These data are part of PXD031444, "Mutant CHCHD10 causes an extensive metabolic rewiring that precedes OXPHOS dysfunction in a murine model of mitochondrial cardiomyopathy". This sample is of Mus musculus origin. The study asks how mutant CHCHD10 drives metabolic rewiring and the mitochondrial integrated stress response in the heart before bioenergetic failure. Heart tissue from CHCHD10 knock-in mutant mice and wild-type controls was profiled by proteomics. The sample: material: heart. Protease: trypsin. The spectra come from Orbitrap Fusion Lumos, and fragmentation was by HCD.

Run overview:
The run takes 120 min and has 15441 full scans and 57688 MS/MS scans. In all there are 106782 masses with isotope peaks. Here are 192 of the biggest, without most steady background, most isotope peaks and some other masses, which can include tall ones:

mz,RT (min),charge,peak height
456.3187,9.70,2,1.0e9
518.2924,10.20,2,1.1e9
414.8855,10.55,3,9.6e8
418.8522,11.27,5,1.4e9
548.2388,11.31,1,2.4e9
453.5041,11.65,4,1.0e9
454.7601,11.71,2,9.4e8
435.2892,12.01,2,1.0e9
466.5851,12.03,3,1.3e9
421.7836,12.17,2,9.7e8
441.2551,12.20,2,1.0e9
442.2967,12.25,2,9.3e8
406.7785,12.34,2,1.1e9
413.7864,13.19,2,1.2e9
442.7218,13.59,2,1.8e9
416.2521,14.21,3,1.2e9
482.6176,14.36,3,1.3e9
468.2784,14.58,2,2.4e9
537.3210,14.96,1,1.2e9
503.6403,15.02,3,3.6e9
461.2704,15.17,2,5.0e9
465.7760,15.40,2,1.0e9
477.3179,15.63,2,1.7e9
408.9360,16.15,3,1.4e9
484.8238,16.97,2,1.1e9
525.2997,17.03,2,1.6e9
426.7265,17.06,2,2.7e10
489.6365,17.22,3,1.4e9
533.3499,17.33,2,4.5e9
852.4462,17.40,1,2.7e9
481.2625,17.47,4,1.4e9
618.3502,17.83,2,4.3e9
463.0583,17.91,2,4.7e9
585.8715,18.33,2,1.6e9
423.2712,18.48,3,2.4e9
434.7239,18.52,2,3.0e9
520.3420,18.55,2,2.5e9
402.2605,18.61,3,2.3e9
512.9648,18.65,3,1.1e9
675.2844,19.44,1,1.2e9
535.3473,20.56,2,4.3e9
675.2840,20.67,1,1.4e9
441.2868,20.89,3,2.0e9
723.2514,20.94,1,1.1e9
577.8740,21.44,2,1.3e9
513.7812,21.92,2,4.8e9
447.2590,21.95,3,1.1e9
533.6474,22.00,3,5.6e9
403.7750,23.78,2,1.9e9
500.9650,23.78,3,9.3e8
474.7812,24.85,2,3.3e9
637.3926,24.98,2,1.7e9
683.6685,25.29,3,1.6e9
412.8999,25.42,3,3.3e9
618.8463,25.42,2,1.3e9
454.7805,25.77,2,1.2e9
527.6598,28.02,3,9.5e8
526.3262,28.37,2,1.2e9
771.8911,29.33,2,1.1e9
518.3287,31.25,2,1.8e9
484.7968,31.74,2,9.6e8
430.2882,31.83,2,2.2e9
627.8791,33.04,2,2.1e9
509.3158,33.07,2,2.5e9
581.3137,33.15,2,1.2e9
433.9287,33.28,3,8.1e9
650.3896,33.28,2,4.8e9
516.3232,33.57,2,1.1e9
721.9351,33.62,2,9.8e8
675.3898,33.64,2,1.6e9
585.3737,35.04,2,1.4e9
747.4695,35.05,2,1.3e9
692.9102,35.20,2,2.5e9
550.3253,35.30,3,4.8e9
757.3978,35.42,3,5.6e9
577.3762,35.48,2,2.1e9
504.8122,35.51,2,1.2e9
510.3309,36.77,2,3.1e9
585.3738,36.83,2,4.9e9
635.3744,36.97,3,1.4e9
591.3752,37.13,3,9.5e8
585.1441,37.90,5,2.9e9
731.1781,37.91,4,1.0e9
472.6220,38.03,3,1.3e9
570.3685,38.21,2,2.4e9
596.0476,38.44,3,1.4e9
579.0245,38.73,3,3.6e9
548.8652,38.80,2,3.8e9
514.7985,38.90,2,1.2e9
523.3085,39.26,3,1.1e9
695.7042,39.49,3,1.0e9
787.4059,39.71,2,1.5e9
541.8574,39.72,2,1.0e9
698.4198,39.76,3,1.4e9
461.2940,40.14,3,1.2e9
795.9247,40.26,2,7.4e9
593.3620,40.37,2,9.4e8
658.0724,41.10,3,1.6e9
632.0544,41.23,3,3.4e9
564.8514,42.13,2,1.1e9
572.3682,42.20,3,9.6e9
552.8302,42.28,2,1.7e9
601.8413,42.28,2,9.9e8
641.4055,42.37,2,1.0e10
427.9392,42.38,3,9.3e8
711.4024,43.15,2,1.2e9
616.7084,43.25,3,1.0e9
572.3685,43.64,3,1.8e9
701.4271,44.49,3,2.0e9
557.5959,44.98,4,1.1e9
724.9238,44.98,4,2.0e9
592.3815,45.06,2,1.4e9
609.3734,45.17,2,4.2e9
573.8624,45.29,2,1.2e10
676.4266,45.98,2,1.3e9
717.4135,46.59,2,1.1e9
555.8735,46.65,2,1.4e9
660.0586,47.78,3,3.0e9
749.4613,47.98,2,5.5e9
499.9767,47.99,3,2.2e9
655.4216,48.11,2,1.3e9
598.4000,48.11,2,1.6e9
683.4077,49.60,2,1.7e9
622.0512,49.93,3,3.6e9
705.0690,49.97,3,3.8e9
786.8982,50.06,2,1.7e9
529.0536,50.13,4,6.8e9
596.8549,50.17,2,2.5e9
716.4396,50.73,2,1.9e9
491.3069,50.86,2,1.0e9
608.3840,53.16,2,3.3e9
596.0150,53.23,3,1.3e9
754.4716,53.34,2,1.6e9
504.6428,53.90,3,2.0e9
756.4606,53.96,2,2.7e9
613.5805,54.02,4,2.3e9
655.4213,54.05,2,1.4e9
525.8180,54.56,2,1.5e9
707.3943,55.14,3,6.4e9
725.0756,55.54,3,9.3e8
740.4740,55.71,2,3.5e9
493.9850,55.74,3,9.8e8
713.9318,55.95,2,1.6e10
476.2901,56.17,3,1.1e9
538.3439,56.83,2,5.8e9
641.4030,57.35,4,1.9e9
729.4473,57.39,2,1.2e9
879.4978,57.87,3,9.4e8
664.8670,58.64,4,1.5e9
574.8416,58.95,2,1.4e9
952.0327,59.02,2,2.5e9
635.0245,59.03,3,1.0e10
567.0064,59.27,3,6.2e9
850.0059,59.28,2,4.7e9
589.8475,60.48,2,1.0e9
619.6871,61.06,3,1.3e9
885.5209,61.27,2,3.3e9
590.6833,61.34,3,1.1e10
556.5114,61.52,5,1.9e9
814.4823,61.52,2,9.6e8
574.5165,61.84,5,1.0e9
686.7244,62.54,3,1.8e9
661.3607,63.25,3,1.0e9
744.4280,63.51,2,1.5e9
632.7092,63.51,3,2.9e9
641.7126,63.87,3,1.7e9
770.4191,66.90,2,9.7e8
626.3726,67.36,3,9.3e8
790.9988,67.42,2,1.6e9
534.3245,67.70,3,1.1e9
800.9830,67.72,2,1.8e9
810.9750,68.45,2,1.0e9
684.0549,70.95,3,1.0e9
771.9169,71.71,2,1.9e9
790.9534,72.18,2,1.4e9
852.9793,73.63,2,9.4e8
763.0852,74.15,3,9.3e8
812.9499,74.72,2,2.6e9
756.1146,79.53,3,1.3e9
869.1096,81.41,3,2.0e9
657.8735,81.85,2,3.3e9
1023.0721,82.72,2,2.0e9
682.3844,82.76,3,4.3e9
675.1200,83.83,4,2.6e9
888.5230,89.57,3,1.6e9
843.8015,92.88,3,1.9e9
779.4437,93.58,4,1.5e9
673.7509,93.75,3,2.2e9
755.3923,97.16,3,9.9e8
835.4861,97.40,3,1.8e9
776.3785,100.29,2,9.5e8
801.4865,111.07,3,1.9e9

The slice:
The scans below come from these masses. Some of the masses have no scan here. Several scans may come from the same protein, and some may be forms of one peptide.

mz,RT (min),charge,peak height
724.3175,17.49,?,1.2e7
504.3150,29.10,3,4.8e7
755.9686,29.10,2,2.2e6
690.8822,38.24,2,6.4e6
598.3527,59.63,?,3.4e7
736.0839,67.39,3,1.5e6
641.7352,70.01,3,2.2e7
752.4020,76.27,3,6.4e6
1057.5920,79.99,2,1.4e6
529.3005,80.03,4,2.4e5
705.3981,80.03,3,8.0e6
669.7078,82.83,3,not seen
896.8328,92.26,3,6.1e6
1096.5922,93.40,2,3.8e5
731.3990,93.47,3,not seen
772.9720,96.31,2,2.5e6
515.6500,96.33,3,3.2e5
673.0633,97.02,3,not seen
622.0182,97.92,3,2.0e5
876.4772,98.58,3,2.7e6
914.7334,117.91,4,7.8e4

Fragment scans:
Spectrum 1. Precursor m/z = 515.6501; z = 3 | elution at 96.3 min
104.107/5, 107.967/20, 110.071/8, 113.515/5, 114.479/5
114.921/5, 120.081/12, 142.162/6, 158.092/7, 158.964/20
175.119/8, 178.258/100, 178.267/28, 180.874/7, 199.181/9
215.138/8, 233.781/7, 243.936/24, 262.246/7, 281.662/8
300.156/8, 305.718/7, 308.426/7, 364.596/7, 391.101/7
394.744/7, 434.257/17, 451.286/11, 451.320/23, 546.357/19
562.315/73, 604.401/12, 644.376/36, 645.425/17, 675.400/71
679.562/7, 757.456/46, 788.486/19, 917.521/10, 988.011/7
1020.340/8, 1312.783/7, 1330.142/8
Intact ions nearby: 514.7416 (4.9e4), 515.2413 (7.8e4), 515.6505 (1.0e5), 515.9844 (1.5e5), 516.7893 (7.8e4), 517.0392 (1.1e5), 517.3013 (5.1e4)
Peak labels:
b2	562.32
b3	675.40
y7	757.46
y6	644.38
b4	788.49
b1	434.26
LEG internal	300.16
y1	175.12
y1-NH3	158.09
Putative peptide: [TMTpro]-EQLILEGLLGR
Estimated confidence: very strong
Source protein: Protein deacetylase HDAC6 (Hdac6, Q9Z2V5)

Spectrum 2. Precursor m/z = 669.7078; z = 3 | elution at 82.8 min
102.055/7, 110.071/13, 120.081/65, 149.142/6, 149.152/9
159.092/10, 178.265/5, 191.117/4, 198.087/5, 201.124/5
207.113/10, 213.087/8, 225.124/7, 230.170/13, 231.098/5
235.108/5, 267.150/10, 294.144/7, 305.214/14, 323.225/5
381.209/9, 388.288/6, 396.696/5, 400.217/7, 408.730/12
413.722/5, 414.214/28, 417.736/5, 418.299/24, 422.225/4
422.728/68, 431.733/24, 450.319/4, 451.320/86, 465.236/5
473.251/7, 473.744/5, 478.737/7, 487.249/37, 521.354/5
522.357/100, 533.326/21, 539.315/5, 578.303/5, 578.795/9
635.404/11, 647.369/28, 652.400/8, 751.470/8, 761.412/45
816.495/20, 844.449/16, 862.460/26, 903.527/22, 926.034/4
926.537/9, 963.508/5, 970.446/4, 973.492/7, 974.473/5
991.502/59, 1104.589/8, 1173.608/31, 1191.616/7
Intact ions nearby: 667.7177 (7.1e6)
Peak labels:
y2	522.36
y1	451.32
imm. F	120.08
b6	991.50
b4	761.41
b8-H2O	1173.61
b3	647.37
b5	862.46
b1	418.30
y5	903.53
b2	533.33
y4	816.50
b5-H2O	844.45
cleaved tag	305.21
SF-CO internal	207.11
b7	1104.59
y3-NH3	652.40
TE-H2O internal	213.09
imm. E	102.06
b8	1191.62
b6-H2O	973.49
SF internal	235.11
a6	963.51
TE internal	231.10
LS internal	201.12
b6-NH3	974.47
Putative peptide: [TMTpro]-LDNNTELSFFAK[TMTpro]
Estimated confidence: very strong
Source protein: Isocitrate dehydrogenase [NADP] cytoplasmic (Idh1, O88844)

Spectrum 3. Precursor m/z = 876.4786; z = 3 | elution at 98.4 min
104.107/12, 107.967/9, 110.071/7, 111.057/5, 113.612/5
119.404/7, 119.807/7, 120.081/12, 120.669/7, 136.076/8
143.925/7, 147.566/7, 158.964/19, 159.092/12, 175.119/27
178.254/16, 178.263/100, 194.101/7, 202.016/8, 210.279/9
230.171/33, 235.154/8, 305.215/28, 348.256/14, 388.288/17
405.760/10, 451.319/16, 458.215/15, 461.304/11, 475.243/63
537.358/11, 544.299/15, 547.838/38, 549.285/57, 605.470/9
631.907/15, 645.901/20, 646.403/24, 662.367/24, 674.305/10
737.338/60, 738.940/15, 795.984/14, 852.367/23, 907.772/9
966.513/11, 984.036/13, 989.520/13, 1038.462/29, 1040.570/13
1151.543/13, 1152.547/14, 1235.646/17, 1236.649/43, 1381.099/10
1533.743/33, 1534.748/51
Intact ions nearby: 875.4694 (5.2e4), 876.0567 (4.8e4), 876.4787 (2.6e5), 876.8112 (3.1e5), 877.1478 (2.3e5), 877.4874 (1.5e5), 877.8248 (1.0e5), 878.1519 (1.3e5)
Peak labels:
y3	475.24
y5	737.34
b2	549.29
y12 M+1	1534.75
b4(2+)	547.84
y12	1533.74
y8	1038.46
cleaved tag	305.22
y1	175.12
b6(2+) M+1	646.40
b3	662.37
y6	852.37
b6(2+)	645.90
y3-NH3	458.22
b7(2+)	738.94
y9 M+1	1152.55
y9	1151.54
imm. W	159.09
imm. F	120.08
Putative peptide: [TMTpro]-EDIK[TMTpro]PVWLSVDFDNWR
Estimated confidence: very strong
Source protein: Putative protein PTGES3L (Ptges3l, Q9D9A7)

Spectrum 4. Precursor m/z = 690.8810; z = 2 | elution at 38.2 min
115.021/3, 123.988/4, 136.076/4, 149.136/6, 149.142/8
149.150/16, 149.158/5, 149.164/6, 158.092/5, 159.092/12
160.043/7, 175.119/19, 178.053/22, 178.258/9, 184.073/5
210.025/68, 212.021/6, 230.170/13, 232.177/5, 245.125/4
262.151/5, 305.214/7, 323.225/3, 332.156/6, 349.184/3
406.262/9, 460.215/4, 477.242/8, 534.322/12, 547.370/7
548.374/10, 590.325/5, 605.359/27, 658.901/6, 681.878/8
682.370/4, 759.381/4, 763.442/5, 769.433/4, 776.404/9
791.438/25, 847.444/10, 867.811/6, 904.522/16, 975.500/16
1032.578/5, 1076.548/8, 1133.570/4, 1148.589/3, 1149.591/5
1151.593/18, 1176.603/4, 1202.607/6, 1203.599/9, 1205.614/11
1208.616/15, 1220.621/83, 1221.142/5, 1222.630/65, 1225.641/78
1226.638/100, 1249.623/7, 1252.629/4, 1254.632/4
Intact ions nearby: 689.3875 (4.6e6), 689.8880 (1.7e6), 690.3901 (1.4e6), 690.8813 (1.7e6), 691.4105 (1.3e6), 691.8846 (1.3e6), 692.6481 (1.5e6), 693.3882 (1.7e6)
Peak labels:
b3	605.36
b4	791.44
y1	175.12
b5	904.52
y8	975.50
imm. W	159.09
b2	534.32
y7	847.44
y6	776.40
b1	406.26
prec-H2O(2+)	681.88
y4	477.24
cleaved tag	305.21
y3-NH3	332.16
b6	1032.58
y2	262.15
y1-NH3	158.09
a4	763.44
y5	590.33
y2-NH3	245.13
y4-NH3	460.22
prec-NH3(2+)	682.37
y6-NH3	759.38
y3	349.18
Putative peptide: [TMTpro]-TQAWLQSSR
Estimated confidence: very strong
Source protein: Apolipoprotein C-IV (Apoc4, Q61268)

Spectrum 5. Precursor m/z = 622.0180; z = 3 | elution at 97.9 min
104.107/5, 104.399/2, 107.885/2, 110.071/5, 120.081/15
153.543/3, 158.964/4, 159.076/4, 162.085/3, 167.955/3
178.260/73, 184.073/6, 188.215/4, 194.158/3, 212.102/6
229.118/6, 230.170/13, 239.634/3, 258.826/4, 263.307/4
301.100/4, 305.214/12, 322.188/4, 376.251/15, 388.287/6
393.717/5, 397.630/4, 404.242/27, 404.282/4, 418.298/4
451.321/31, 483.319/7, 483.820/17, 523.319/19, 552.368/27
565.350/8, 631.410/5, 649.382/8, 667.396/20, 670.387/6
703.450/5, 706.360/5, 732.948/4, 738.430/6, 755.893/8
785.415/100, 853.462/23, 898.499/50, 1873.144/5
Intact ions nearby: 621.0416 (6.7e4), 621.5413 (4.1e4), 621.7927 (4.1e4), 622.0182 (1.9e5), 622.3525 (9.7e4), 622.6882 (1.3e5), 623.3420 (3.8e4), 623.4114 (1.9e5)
Peak labels:
b4	785.42
b5	898.50
y1	451.32
y2	552.37
y5	853.46
y3	667.40
b2	523.32
imm. F	120.08
b1	376.25
cleaved tag	305.21
y3-H2O	649.38
DL internal	229.12
y4	738.43
b3	670.39
Putative peptide: [TMTpro]-AFFDLIDADTK[TMTpro]
Estimated confidence: very strong
Source protein: GPI inositol-deacylase (Pgap1, Q3UUQ7)

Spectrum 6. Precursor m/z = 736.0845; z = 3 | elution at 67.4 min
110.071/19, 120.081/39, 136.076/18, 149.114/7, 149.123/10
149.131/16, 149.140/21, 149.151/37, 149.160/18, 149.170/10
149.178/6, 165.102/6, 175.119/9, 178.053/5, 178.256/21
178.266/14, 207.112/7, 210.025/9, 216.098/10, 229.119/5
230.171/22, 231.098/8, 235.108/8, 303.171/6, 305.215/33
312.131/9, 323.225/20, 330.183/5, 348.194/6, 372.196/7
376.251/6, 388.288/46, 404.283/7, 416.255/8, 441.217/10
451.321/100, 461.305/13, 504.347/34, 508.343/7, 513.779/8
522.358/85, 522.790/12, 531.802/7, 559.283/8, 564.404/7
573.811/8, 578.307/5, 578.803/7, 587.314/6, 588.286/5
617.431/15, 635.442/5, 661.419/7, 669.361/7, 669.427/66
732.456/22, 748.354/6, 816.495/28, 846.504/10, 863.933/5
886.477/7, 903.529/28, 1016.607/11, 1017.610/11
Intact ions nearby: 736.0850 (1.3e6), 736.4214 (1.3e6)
Against scan 2, this peptide measures about 199.13 Da heavier. Shared peaks include that scan's y1, y2, y4 and y5. Moved by the same mass: that scan's b1 to 617.43 (b3 here), b2 to 732.46 (b4 here), b3 to 846.50 (b5 here).
Peak labels:
y1	451.32
y2	522.36
y3	669.43
imm. F	120.08
b2	504.35
cleaved tag	305.22
y4	816.50
y5	903.53
b4	732.46
b3	617.43
b7-NH3(2+)	522.79
y6 M+1	1017.61
y6	1016.61
NT internal	216.10
b5	846.50
SF internal	235.11
TE internal	231.10
K[TMTpro]LD internal	661.42
SF-CO internal	207.11
b8-NH3(2+)	587.31
LSF internal	348.19
LSF-H2O internal	330.18
LD internal	229.12
Putative peptide: AK[TMTpro]LDNNTELSFFAK[TMTpro]
Estimated confidence: very strong
Source protein: Isocitrate dehydrogenase [NADP] cytoplasmic (Idh1, O88844)

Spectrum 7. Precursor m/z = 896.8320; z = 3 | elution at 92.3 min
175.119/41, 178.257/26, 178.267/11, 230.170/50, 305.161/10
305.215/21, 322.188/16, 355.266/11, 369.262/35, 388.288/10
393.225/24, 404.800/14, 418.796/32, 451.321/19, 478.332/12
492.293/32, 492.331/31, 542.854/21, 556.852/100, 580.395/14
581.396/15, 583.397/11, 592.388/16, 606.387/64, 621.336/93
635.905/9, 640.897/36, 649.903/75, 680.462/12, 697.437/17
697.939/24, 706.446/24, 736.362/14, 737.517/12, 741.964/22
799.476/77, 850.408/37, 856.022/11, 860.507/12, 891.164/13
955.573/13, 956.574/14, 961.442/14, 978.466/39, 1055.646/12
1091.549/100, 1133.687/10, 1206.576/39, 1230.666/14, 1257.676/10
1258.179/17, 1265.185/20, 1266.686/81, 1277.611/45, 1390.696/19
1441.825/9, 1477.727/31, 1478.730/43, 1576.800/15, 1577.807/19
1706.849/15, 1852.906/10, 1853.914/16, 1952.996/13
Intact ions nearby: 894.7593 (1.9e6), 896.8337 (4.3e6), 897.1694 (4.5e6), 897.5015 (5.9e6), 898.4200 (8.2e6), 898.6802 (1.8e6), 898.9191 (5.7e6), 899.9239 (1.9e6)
Peak labels:
b4(2+)	556.85
b5(2+)	606.39
y10 M+1	1478.73
b1(2+)	369.26
b3(2+)	492.33
y10	1477.73
cleaved tag	305.22
y11 M+1	1577.81
y1	451.32
y11	1576.80
b1	737.52
Putative peptide: [TMTpro]-K[TMTpro]FVEVMTEYN[Deamidated]ATQSK[TMTpro]
Estimated confidence: very weak
Next best: [TMTpro]-K[TMTpro]FVEVMTEYNATQ[Deamidated]SK[TMTpro] (very weak)
The peaks do not settle the modification site.
Source protein: Syntaxin-1B (Stx1b, P61264), if the peptide is right

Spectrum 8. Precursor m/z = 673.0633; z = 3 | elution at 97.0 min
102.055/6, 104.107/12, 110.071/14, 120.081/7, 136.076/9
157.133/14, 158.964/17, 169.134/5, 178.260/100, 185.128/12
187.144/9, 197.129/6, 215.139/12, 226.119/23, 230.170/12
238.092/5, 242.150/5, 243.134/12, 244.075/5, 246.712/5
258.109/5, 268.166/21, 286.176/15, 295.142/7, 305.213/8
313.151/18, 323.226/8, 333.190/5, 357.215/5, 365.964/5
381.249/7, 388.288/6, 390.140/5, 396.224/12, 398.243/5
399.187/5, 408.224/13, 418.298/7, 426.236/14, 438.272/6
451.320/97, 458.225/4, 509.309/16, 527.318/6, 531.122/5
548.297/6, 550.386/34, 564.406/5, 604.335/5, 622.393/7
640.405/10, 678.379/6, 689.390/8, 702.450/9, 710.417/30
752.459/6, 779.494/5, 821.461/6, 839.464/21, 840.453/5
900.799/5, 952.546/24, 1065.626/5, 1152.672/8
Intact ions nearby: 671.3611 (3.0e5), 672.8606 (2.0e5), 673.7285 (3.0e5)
Peak labels:
y1	451.32
y2	550.39
y3	710.42
b10	952.55
PQ internal	226.12
b3-H2O	268.17
y4	839.46
PQS internal	313.15
b6-H2O	509.31
b3	286.18
IPQS internal	426.24
a2	157.13
IE internal	243.13
IT internal	215.14
GIPQ internal	396.22
b2	185.13
b7	640.41
IT-CO internal	187.14
cleaved tag	305.21
y7	1152.67
y9(2+)	689.39
b7-H2O	622.39
PQS-H2O internal	295.14
b4-H2O	381.25
IT-H2O internal	197.13
imm. E	102.06
b6	527.32
b11	1065.63
IAG internal	242.15
Putative peptide: AITIAGIPQSIIEC[Carbamidomethyl]VK[TMTpro]
Estimated confidence: very strong
Source protein: Poly(rC)-binding protein 2 (Pcbp2, Q61990)

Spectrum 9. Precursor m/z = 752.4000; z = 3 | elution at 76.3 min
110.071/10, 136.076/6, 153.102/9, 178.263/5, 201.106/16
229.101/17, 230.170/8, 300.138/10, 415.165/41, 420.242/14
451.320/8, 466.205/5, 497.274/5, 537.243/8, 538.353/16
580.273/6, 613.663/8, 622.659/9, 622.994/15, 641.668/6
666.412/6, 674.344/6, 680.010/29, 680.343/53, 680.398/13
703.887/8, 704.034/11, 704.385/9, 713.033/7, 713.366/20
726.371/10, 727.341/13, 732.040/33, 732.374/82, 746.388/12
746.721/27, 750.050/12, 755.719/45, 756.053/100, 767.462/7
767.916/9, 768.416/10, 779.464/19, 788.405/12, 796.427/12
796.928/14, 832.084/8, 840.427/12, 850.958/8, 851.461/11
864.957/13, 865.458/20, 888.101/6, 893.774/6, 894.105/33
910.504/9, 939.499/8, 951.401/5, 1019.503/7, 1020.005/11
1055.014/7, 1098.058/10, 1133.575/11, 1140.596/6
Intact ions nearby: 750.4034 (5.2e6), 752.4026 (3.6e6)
Peak labels:
prec-NH3(3+)	746.72
b4	779.46
y2	538.35
b3	680.40
y11(2+)	788.41
b5	910.50
y1	451.32
y4	767.46
y3	666.41
imm. Y	136.08
b7	1140.60
Putative peptide: [TMTpro]-FVEVMTEYNATQSK[TMTpro]
Estimated confidence: strong
Source protein: Syntaxin-1B (Stx1b, P61264)

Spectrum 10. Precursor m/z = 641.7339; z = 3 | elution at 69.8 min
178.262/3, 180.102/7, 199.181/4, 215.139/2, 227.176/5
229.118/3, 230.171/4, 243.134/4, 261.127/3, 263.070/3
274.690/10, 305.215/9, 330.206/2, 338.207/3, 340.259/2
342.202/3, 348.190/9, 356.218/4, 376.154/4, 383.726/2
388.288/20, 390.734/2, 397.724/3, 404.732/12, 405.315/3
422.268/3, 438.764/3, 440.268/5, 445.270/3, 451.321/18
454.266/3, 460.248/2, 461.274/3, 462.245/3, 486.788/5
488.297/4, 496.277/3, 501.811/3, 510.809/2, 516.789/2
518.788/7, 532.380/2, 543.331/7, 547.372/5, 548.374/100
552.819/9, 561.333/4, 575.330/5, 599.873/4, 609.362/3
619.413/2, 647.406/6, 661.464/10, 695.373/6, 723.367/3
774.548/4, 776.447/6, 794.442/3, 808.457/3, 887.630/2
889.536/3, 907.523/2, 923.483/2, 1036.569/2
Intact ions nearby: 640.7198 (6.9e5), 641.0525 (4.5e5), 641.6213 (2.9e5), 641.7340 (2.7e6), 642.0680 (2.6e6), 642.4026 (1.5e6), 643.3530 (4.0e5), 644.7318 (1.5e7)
Peak labels:
y2	548.37
y1	451.32
b4(2+)	404.73
y3	661.46
y2(2+)	274.69
cleaved tag	305.22
b6(2+)	518.79
M[Oxidation]DK[TMTpro] internal	695.37
DK[TMTpro]VE internal	776.45
DK[TMTpro]V internal	647.41
b7(2+)	575.33
LL internal	227.18
y4	774.55
EL internal	243.13
b3	376.15
LL-CO internal	199.18
ELL internal	356.22
M[Oxidation]D internal	263.07
b5(2+)	454.27
b2	261.13
M[Oxidation]DK[TMTpro]V internal	794.44
VEL internal	342.20
b4	808.46
ELL-H2O internal	338.21
VE internal	229.12
y5	887.63
b6	1036.57
EL-CO internal	215.14
b5	907.52
K[TMTpro]V internal	532.38
LLL internal	340.26
Putative peptide: LM[Oxidation]DK[TMTpro]VELLLPK[TMTpro]
Estimated confidence: very strong
Source protein: Mitochondrial pyruvate carrier 2 (Mpc2, Q9D023)

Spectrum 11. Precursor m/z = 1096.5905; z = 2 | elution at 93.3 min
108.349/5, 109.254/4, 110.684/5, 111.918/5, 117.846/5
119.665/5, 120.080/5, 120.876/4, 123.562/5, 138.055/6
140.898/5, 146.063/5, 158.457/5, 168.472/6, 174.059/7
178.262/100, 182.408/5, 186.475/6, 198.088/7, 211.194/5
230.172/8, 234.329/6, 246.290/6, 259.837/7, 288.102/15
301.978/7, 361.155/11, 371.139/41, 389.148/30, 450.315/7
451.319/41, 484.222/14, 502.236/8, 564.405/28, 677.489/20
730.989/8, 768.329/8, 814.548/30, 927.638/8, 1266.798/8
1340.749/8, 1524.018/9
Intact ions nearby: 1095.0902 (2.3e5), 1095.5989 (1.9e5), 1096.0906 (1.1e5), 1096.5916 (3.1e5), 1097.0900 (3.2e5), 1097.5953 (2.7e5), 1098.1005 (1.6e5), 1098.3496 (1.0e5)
Peak labels:
y1	451.32
b3-H2O	371.14
b3	389.15
y4	814.55
y2	564.41
y3	677.49
b2	288.10
b4-H2O	484.22
a3	361.16
y5	927.64
b4	502.24
b1	174.06
a1	146.06
imm. F	120.08
Putative peptide: [Acetyl]-MNTLSEGNGTFAIHLLK[TMTpro]
Estimated confidence: very strong
Source protein: Leukocyte elastase inhibitor (Serpinb9, O08797)

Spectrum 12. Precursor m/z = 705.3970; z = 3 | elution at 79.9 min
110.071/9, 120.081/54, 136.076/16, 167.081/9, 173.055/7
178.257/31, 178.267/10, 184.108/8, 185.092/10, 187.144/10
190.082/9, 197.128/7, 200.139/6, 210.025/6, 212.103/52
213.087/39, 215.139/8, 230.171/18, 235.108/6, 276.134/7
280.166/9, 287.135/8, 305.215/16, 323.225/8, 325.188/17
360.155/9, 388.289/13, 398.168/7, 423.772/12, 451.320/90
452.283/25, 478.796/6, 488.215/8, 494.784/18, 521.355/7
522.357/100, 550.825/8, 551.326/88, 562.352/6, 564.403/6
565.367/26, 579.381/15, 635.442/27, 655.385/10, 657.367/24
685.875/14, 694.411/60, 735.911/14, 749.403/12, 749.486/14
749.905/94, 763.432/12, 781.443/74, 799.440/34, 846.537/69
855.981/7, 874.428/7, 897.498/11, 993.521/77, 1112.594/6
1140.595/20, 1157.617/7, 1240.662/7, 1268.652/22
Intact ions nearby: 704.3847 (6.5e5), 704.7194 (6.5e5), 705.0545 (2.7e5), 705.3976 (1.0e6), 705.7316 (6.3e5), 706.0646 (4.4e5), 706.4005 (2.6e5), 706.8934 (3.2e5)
Peak labels:
y2	522.36
y1	451.32
b6	993.52
b4	781.44
y5	846.54
b3	694.41
imm. F	120.08
PN internal	212.10
PD internal	213.09
y3	635.44
b2	565.37
b1	452.28
b8	1268.65
b7	1140.60
PNI internal	325.19
cleaved tag	305.22
y4	749.49
y5(2+)	423.77
b4-H2O	763.43
SP internal	185.09
SP-H2O internal	167.08
PDF internal	360.16
PDFQ internal	488.22
PN-CO internal	184.11
a8	1240.66
FQ internal	276.13
a7	1112.59
Putative peptide: [TMTpro]-FLESPDFQPNIAK[TMTpro]
Estimated confidence: very strong
Source protein: Serine/threonine-protein phosphatase 2A 56 kDa regulatory subunit gamma isoform (Ppp2r5c, Q60996)

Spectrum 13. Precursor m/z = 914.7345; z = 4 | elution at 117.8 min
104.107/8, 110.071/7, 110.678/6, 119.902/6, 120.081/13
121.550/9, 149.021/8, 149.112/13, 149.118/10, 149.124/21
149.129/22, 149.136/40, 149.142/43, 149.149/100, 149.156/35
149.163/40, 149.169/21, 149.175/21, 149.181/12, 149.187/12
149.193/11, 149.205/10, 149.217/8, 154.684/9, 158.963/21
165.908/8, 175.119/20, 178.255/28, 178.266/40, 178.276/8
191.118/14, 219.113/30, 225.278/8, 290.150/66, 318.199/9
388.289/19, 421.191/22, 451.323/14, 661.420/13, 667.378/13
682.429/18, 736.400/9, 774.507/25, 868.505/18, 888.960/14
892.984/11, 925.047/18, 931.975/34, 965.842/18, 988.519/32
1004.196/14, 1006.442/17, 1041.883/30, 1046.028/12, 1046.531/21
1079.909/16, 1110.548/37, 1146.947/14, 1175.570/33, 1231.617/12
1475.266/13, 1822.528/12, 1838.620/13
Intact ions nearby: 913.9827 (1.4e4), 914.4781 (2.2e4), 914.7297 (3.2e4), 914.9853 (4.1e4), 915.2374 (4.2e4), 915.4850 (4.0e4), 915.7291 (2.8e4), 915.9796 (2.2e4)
Peak labels:
b3	290.15
y21(2+)	1110.55
y18(2+)	931.98
y19(2+)	988.52
b2	219.11
IIDK[TMTpro] internal	774.51
b4	421.19
y20(2+) M+1	1046.53
y1	175.12
y6	682.43
a2	191.12
imm. F	120.08
IDK[TMTpro] internal	661.42
y20(2+)	1046.03
y23(2+)	1231.62
Putative peptide: AFAMIIDK[TMTpro]LEEDISSSMTNSTAASRPPVTLR
Estimated confidence: strong
Source protein: Poly(rC)-binding protein 2 (Pcbp2, Q61990)

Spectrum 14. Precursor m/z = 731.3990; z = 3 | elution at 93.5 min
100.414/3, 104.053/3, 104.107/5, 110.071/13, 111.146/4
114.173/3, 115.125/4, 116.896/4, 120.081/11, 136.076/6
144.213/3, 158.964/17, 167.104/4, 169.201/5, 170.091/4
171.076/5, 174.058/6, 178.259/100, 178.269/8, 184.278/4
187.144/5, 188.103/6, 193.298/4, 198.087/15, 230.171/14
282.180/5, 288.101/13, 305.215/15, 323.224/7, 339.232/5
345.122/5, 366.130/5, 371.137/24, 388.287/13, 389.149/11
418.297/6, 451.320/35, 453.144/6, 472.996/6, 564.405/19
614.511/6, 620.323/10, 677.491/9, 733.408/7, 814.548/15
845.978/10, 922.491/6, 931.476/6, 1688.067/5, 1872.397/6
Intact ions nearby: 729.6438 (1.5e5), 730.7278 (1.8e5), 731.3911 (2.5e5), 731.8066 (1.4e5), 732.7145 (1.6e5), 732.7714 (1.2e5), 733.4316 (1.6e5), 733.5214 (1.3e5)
The same neutral mass as scan 11, in a different charge state and at about the same time. Shared peaks include scan 11's b1, b2, b3, y1, y2, y3 and y4.
Peak labels:
y1	451.32
b3-H2O	371.14
y2	564.41
y4	814.55
cleaved tag	305.22
b2	288.10
imm. H	110.07
b3	389.15
imm. F	120.08
y13(2+)	845.98
y3	677.49
b1	174.06
imm. M	104.05
Putative peptide: [Acetyl]-MNTLSEGNGTFAIHLLK[TMTpro]
Estimated confidence: very strong
Source protein: Leukocyte elastase inhibitor (Serpinb9, O08797)

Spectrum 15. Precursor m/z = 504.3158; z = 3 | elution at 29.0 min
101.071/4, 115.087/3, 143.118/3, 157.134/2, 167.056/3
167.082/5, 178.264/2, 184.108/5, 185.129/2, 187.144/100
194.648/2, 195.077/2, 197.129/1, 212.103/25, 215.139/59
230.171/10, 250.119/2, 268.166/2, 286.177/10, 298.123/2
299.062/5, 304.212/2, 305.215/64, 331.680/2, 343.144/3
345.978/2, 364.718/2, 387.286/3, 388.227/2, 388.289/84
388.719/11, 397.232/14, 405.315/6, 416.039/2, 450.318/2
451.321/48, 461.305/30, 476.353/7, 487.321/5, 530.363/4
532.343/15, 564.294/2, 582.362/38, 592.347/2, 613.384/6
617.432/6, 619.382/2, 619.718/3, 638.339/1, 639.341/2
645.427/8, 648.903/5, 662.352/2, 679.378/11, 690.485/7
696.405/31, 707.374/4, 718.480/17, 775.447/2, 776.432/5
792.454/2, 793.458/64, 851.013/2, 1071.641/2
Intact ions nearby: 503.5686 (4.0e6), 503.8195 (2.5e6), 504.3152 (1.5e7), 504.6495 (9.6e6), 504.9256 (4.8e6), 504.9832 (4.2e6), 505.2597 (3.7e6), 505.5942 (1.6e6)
Peak labels:
a2	187.14
cleaved tag	305.22
y4	793.46
b2	215.14
y1	451.32
y2	582.36
y3	696.41
PN internal	212.10
b4	718.48
y4(2+)	397.23
y3-NH3	679.38
y4-NH3(2+)	388.72
b3	286.18
a4	690.49
LAK[TMTpro] internal	617.43
y5(2+)	613.38
PN-CO internal	184.11
y4-NH3	776.43
y6(2+)	648.90
K[TMTpro]P internal	530.36
PNM internal	343.14
LA internal	185.13
b3-H2O	268.17
y4-H2O	775.45
LA-CO internal	157.13
b2-H2O	197.13
Putative peptide: TLAK[TMTpro]PNMK[TMTpro]
Estimated confidence: very strong
Source protein: Trifunctional enzyme subunit beta, mitochondrial (Hadhb, Q99JY0)

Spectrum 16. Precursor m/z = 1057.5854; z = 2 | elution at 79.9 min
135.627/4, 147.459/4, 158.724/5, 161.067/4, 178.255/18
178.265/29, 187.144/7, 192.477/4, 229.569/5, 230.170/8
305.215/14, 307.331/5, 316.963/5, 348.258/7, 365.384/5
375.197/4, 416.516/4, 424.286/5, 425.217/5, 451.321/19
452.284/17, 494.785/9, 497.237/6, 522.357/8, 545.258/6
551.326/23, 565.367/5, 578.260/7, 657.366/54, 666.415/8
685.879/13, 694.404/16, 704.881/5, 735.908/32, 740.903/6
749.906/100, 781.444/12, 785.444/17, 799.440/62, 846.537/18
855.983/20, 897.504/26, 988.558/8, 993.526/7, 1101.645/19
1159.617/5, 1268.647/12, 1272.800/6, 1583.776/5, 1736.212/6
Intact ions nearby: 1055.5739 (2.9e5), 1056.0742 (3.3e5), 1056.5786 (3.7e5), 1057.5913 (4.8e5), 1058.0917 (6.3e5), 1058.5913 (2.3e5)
Same neutral mass as scan 12, at another charge and at about the same time. Shared peaks include scan 12's b2, b3, b4, b6, b8, y1, y2 and y5.
Peak labels:
y1	451.32
y5	846.54
b1	452.28
b3	694.40
cleaved tag	305.22
b4	781.44
b8	1268.65
y2	522.36
a3	666.42
b6	993.53
b2	565.37
a1	424.29
Putative peptide: [TMTpro]-FLESPDFQPNIAK[TMTpro]
Estimated confidence: strong
Source protein: Serine/threonine-protein phosphatase 2A 56 kDa regulatory subunit gamma isoform (Ppp2r5c, Q60996)

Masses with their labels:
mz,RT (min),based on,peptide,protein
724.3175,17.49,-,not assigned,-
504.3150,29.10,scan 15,TLAK[TMTpro]PNMK[TMTpro],Hadhb
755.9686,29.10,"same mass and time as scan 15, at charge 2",TLAK[TMTpro]PNMK[TMTpro],Hadhb
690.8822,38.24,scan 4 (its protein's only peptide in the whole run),[TMTpro]-TQAWLQSSR,Apoc4 (rests on one peptide)
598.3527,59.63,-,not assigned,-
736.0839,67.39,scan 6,AK[TMTpro]LDNNTELSFFAK[TMTpro],Idh1
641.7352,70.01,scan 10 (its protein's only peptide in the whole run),LM[Oxidation]DK[TMTpro]VELLLPK[TMTpro],Mpc2 (rests on one peptide)
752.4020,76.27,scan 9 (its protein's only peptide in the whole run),[TMTpro]-FVEVMTEYNATQSK[TMTpro],Stx1b (rests on one peptide)
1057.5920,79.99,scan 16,[TMTpro]-FLESPDFQPNIAK[TMTpro],Ppp2r5c
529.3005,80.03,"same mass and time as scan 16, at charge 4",[TMTpro]-FLESPDFQPNIAK[TMTpro],Ppp2r5c
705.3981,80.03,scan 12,[TMTpro]-FLESPDFQPNIAK[TMTpro],Ppp2r5c
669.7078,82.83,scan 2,[TMTpro]-LDNNTELSFFAK[TMTpro],Idh1
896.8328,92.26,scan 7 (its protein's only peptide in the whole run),[TMTpro]-K[TMTpro]FVEVMTEYN[Deamidated]ATQSK[TMTpro] (only a guess),"Stx1b, if the peptide is right (rests on one peptide)"
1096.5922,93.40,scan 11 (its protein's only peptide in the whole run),[Acetyl]-MNTLSEGNGTFAIHLLK[TMTpro],Serpinb9 (rests on one peptide)
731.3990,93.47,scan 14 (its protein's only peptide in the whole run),[Acetyl]-MNTLSEGNGTFAIHLLK[TMTpro],Serpinb9 (rests on one peptide)
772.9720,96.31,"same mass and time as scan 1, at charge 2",[TMTpro]-EQLILEGLLGR,Hdac6
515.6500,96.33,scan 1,[TMTpro]-EQLILEGLLGR,Hdac6
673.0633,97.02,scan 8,AITIAGIPQSIIEC[Carbamidomethyl]VK[TMTpro],Pcbp2
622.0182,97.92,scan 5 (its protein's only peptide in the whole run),[TMTpro]-AFFDLIDADTK[TMTpro],Pgap1 (rests on one peptide)
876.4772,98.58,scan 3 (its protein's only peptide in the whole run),[TMTpro]-EDIK[TMTpro]PVWLSVDFDNWR,Ptges3l (rests on one peptide)
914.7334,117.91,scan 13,AFAMIIDK[TMTpro]LEEDISSSMTNSTAASRPPVTLR,Pcbp2

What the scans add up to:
- Scans 2 and 6: 2 peptides of Isocitrate dehydrogenase [NADP] cytoplasmic (Idh1, O88844). These scans cover residues 344-357 of its 414 residues.
- Scans 8 and 13: 2 peptides of Poly(rC)-binding protein 2 (Pcbp2, Q61990). These scans cover residues 71-101 and 145-160 of its 362 residues.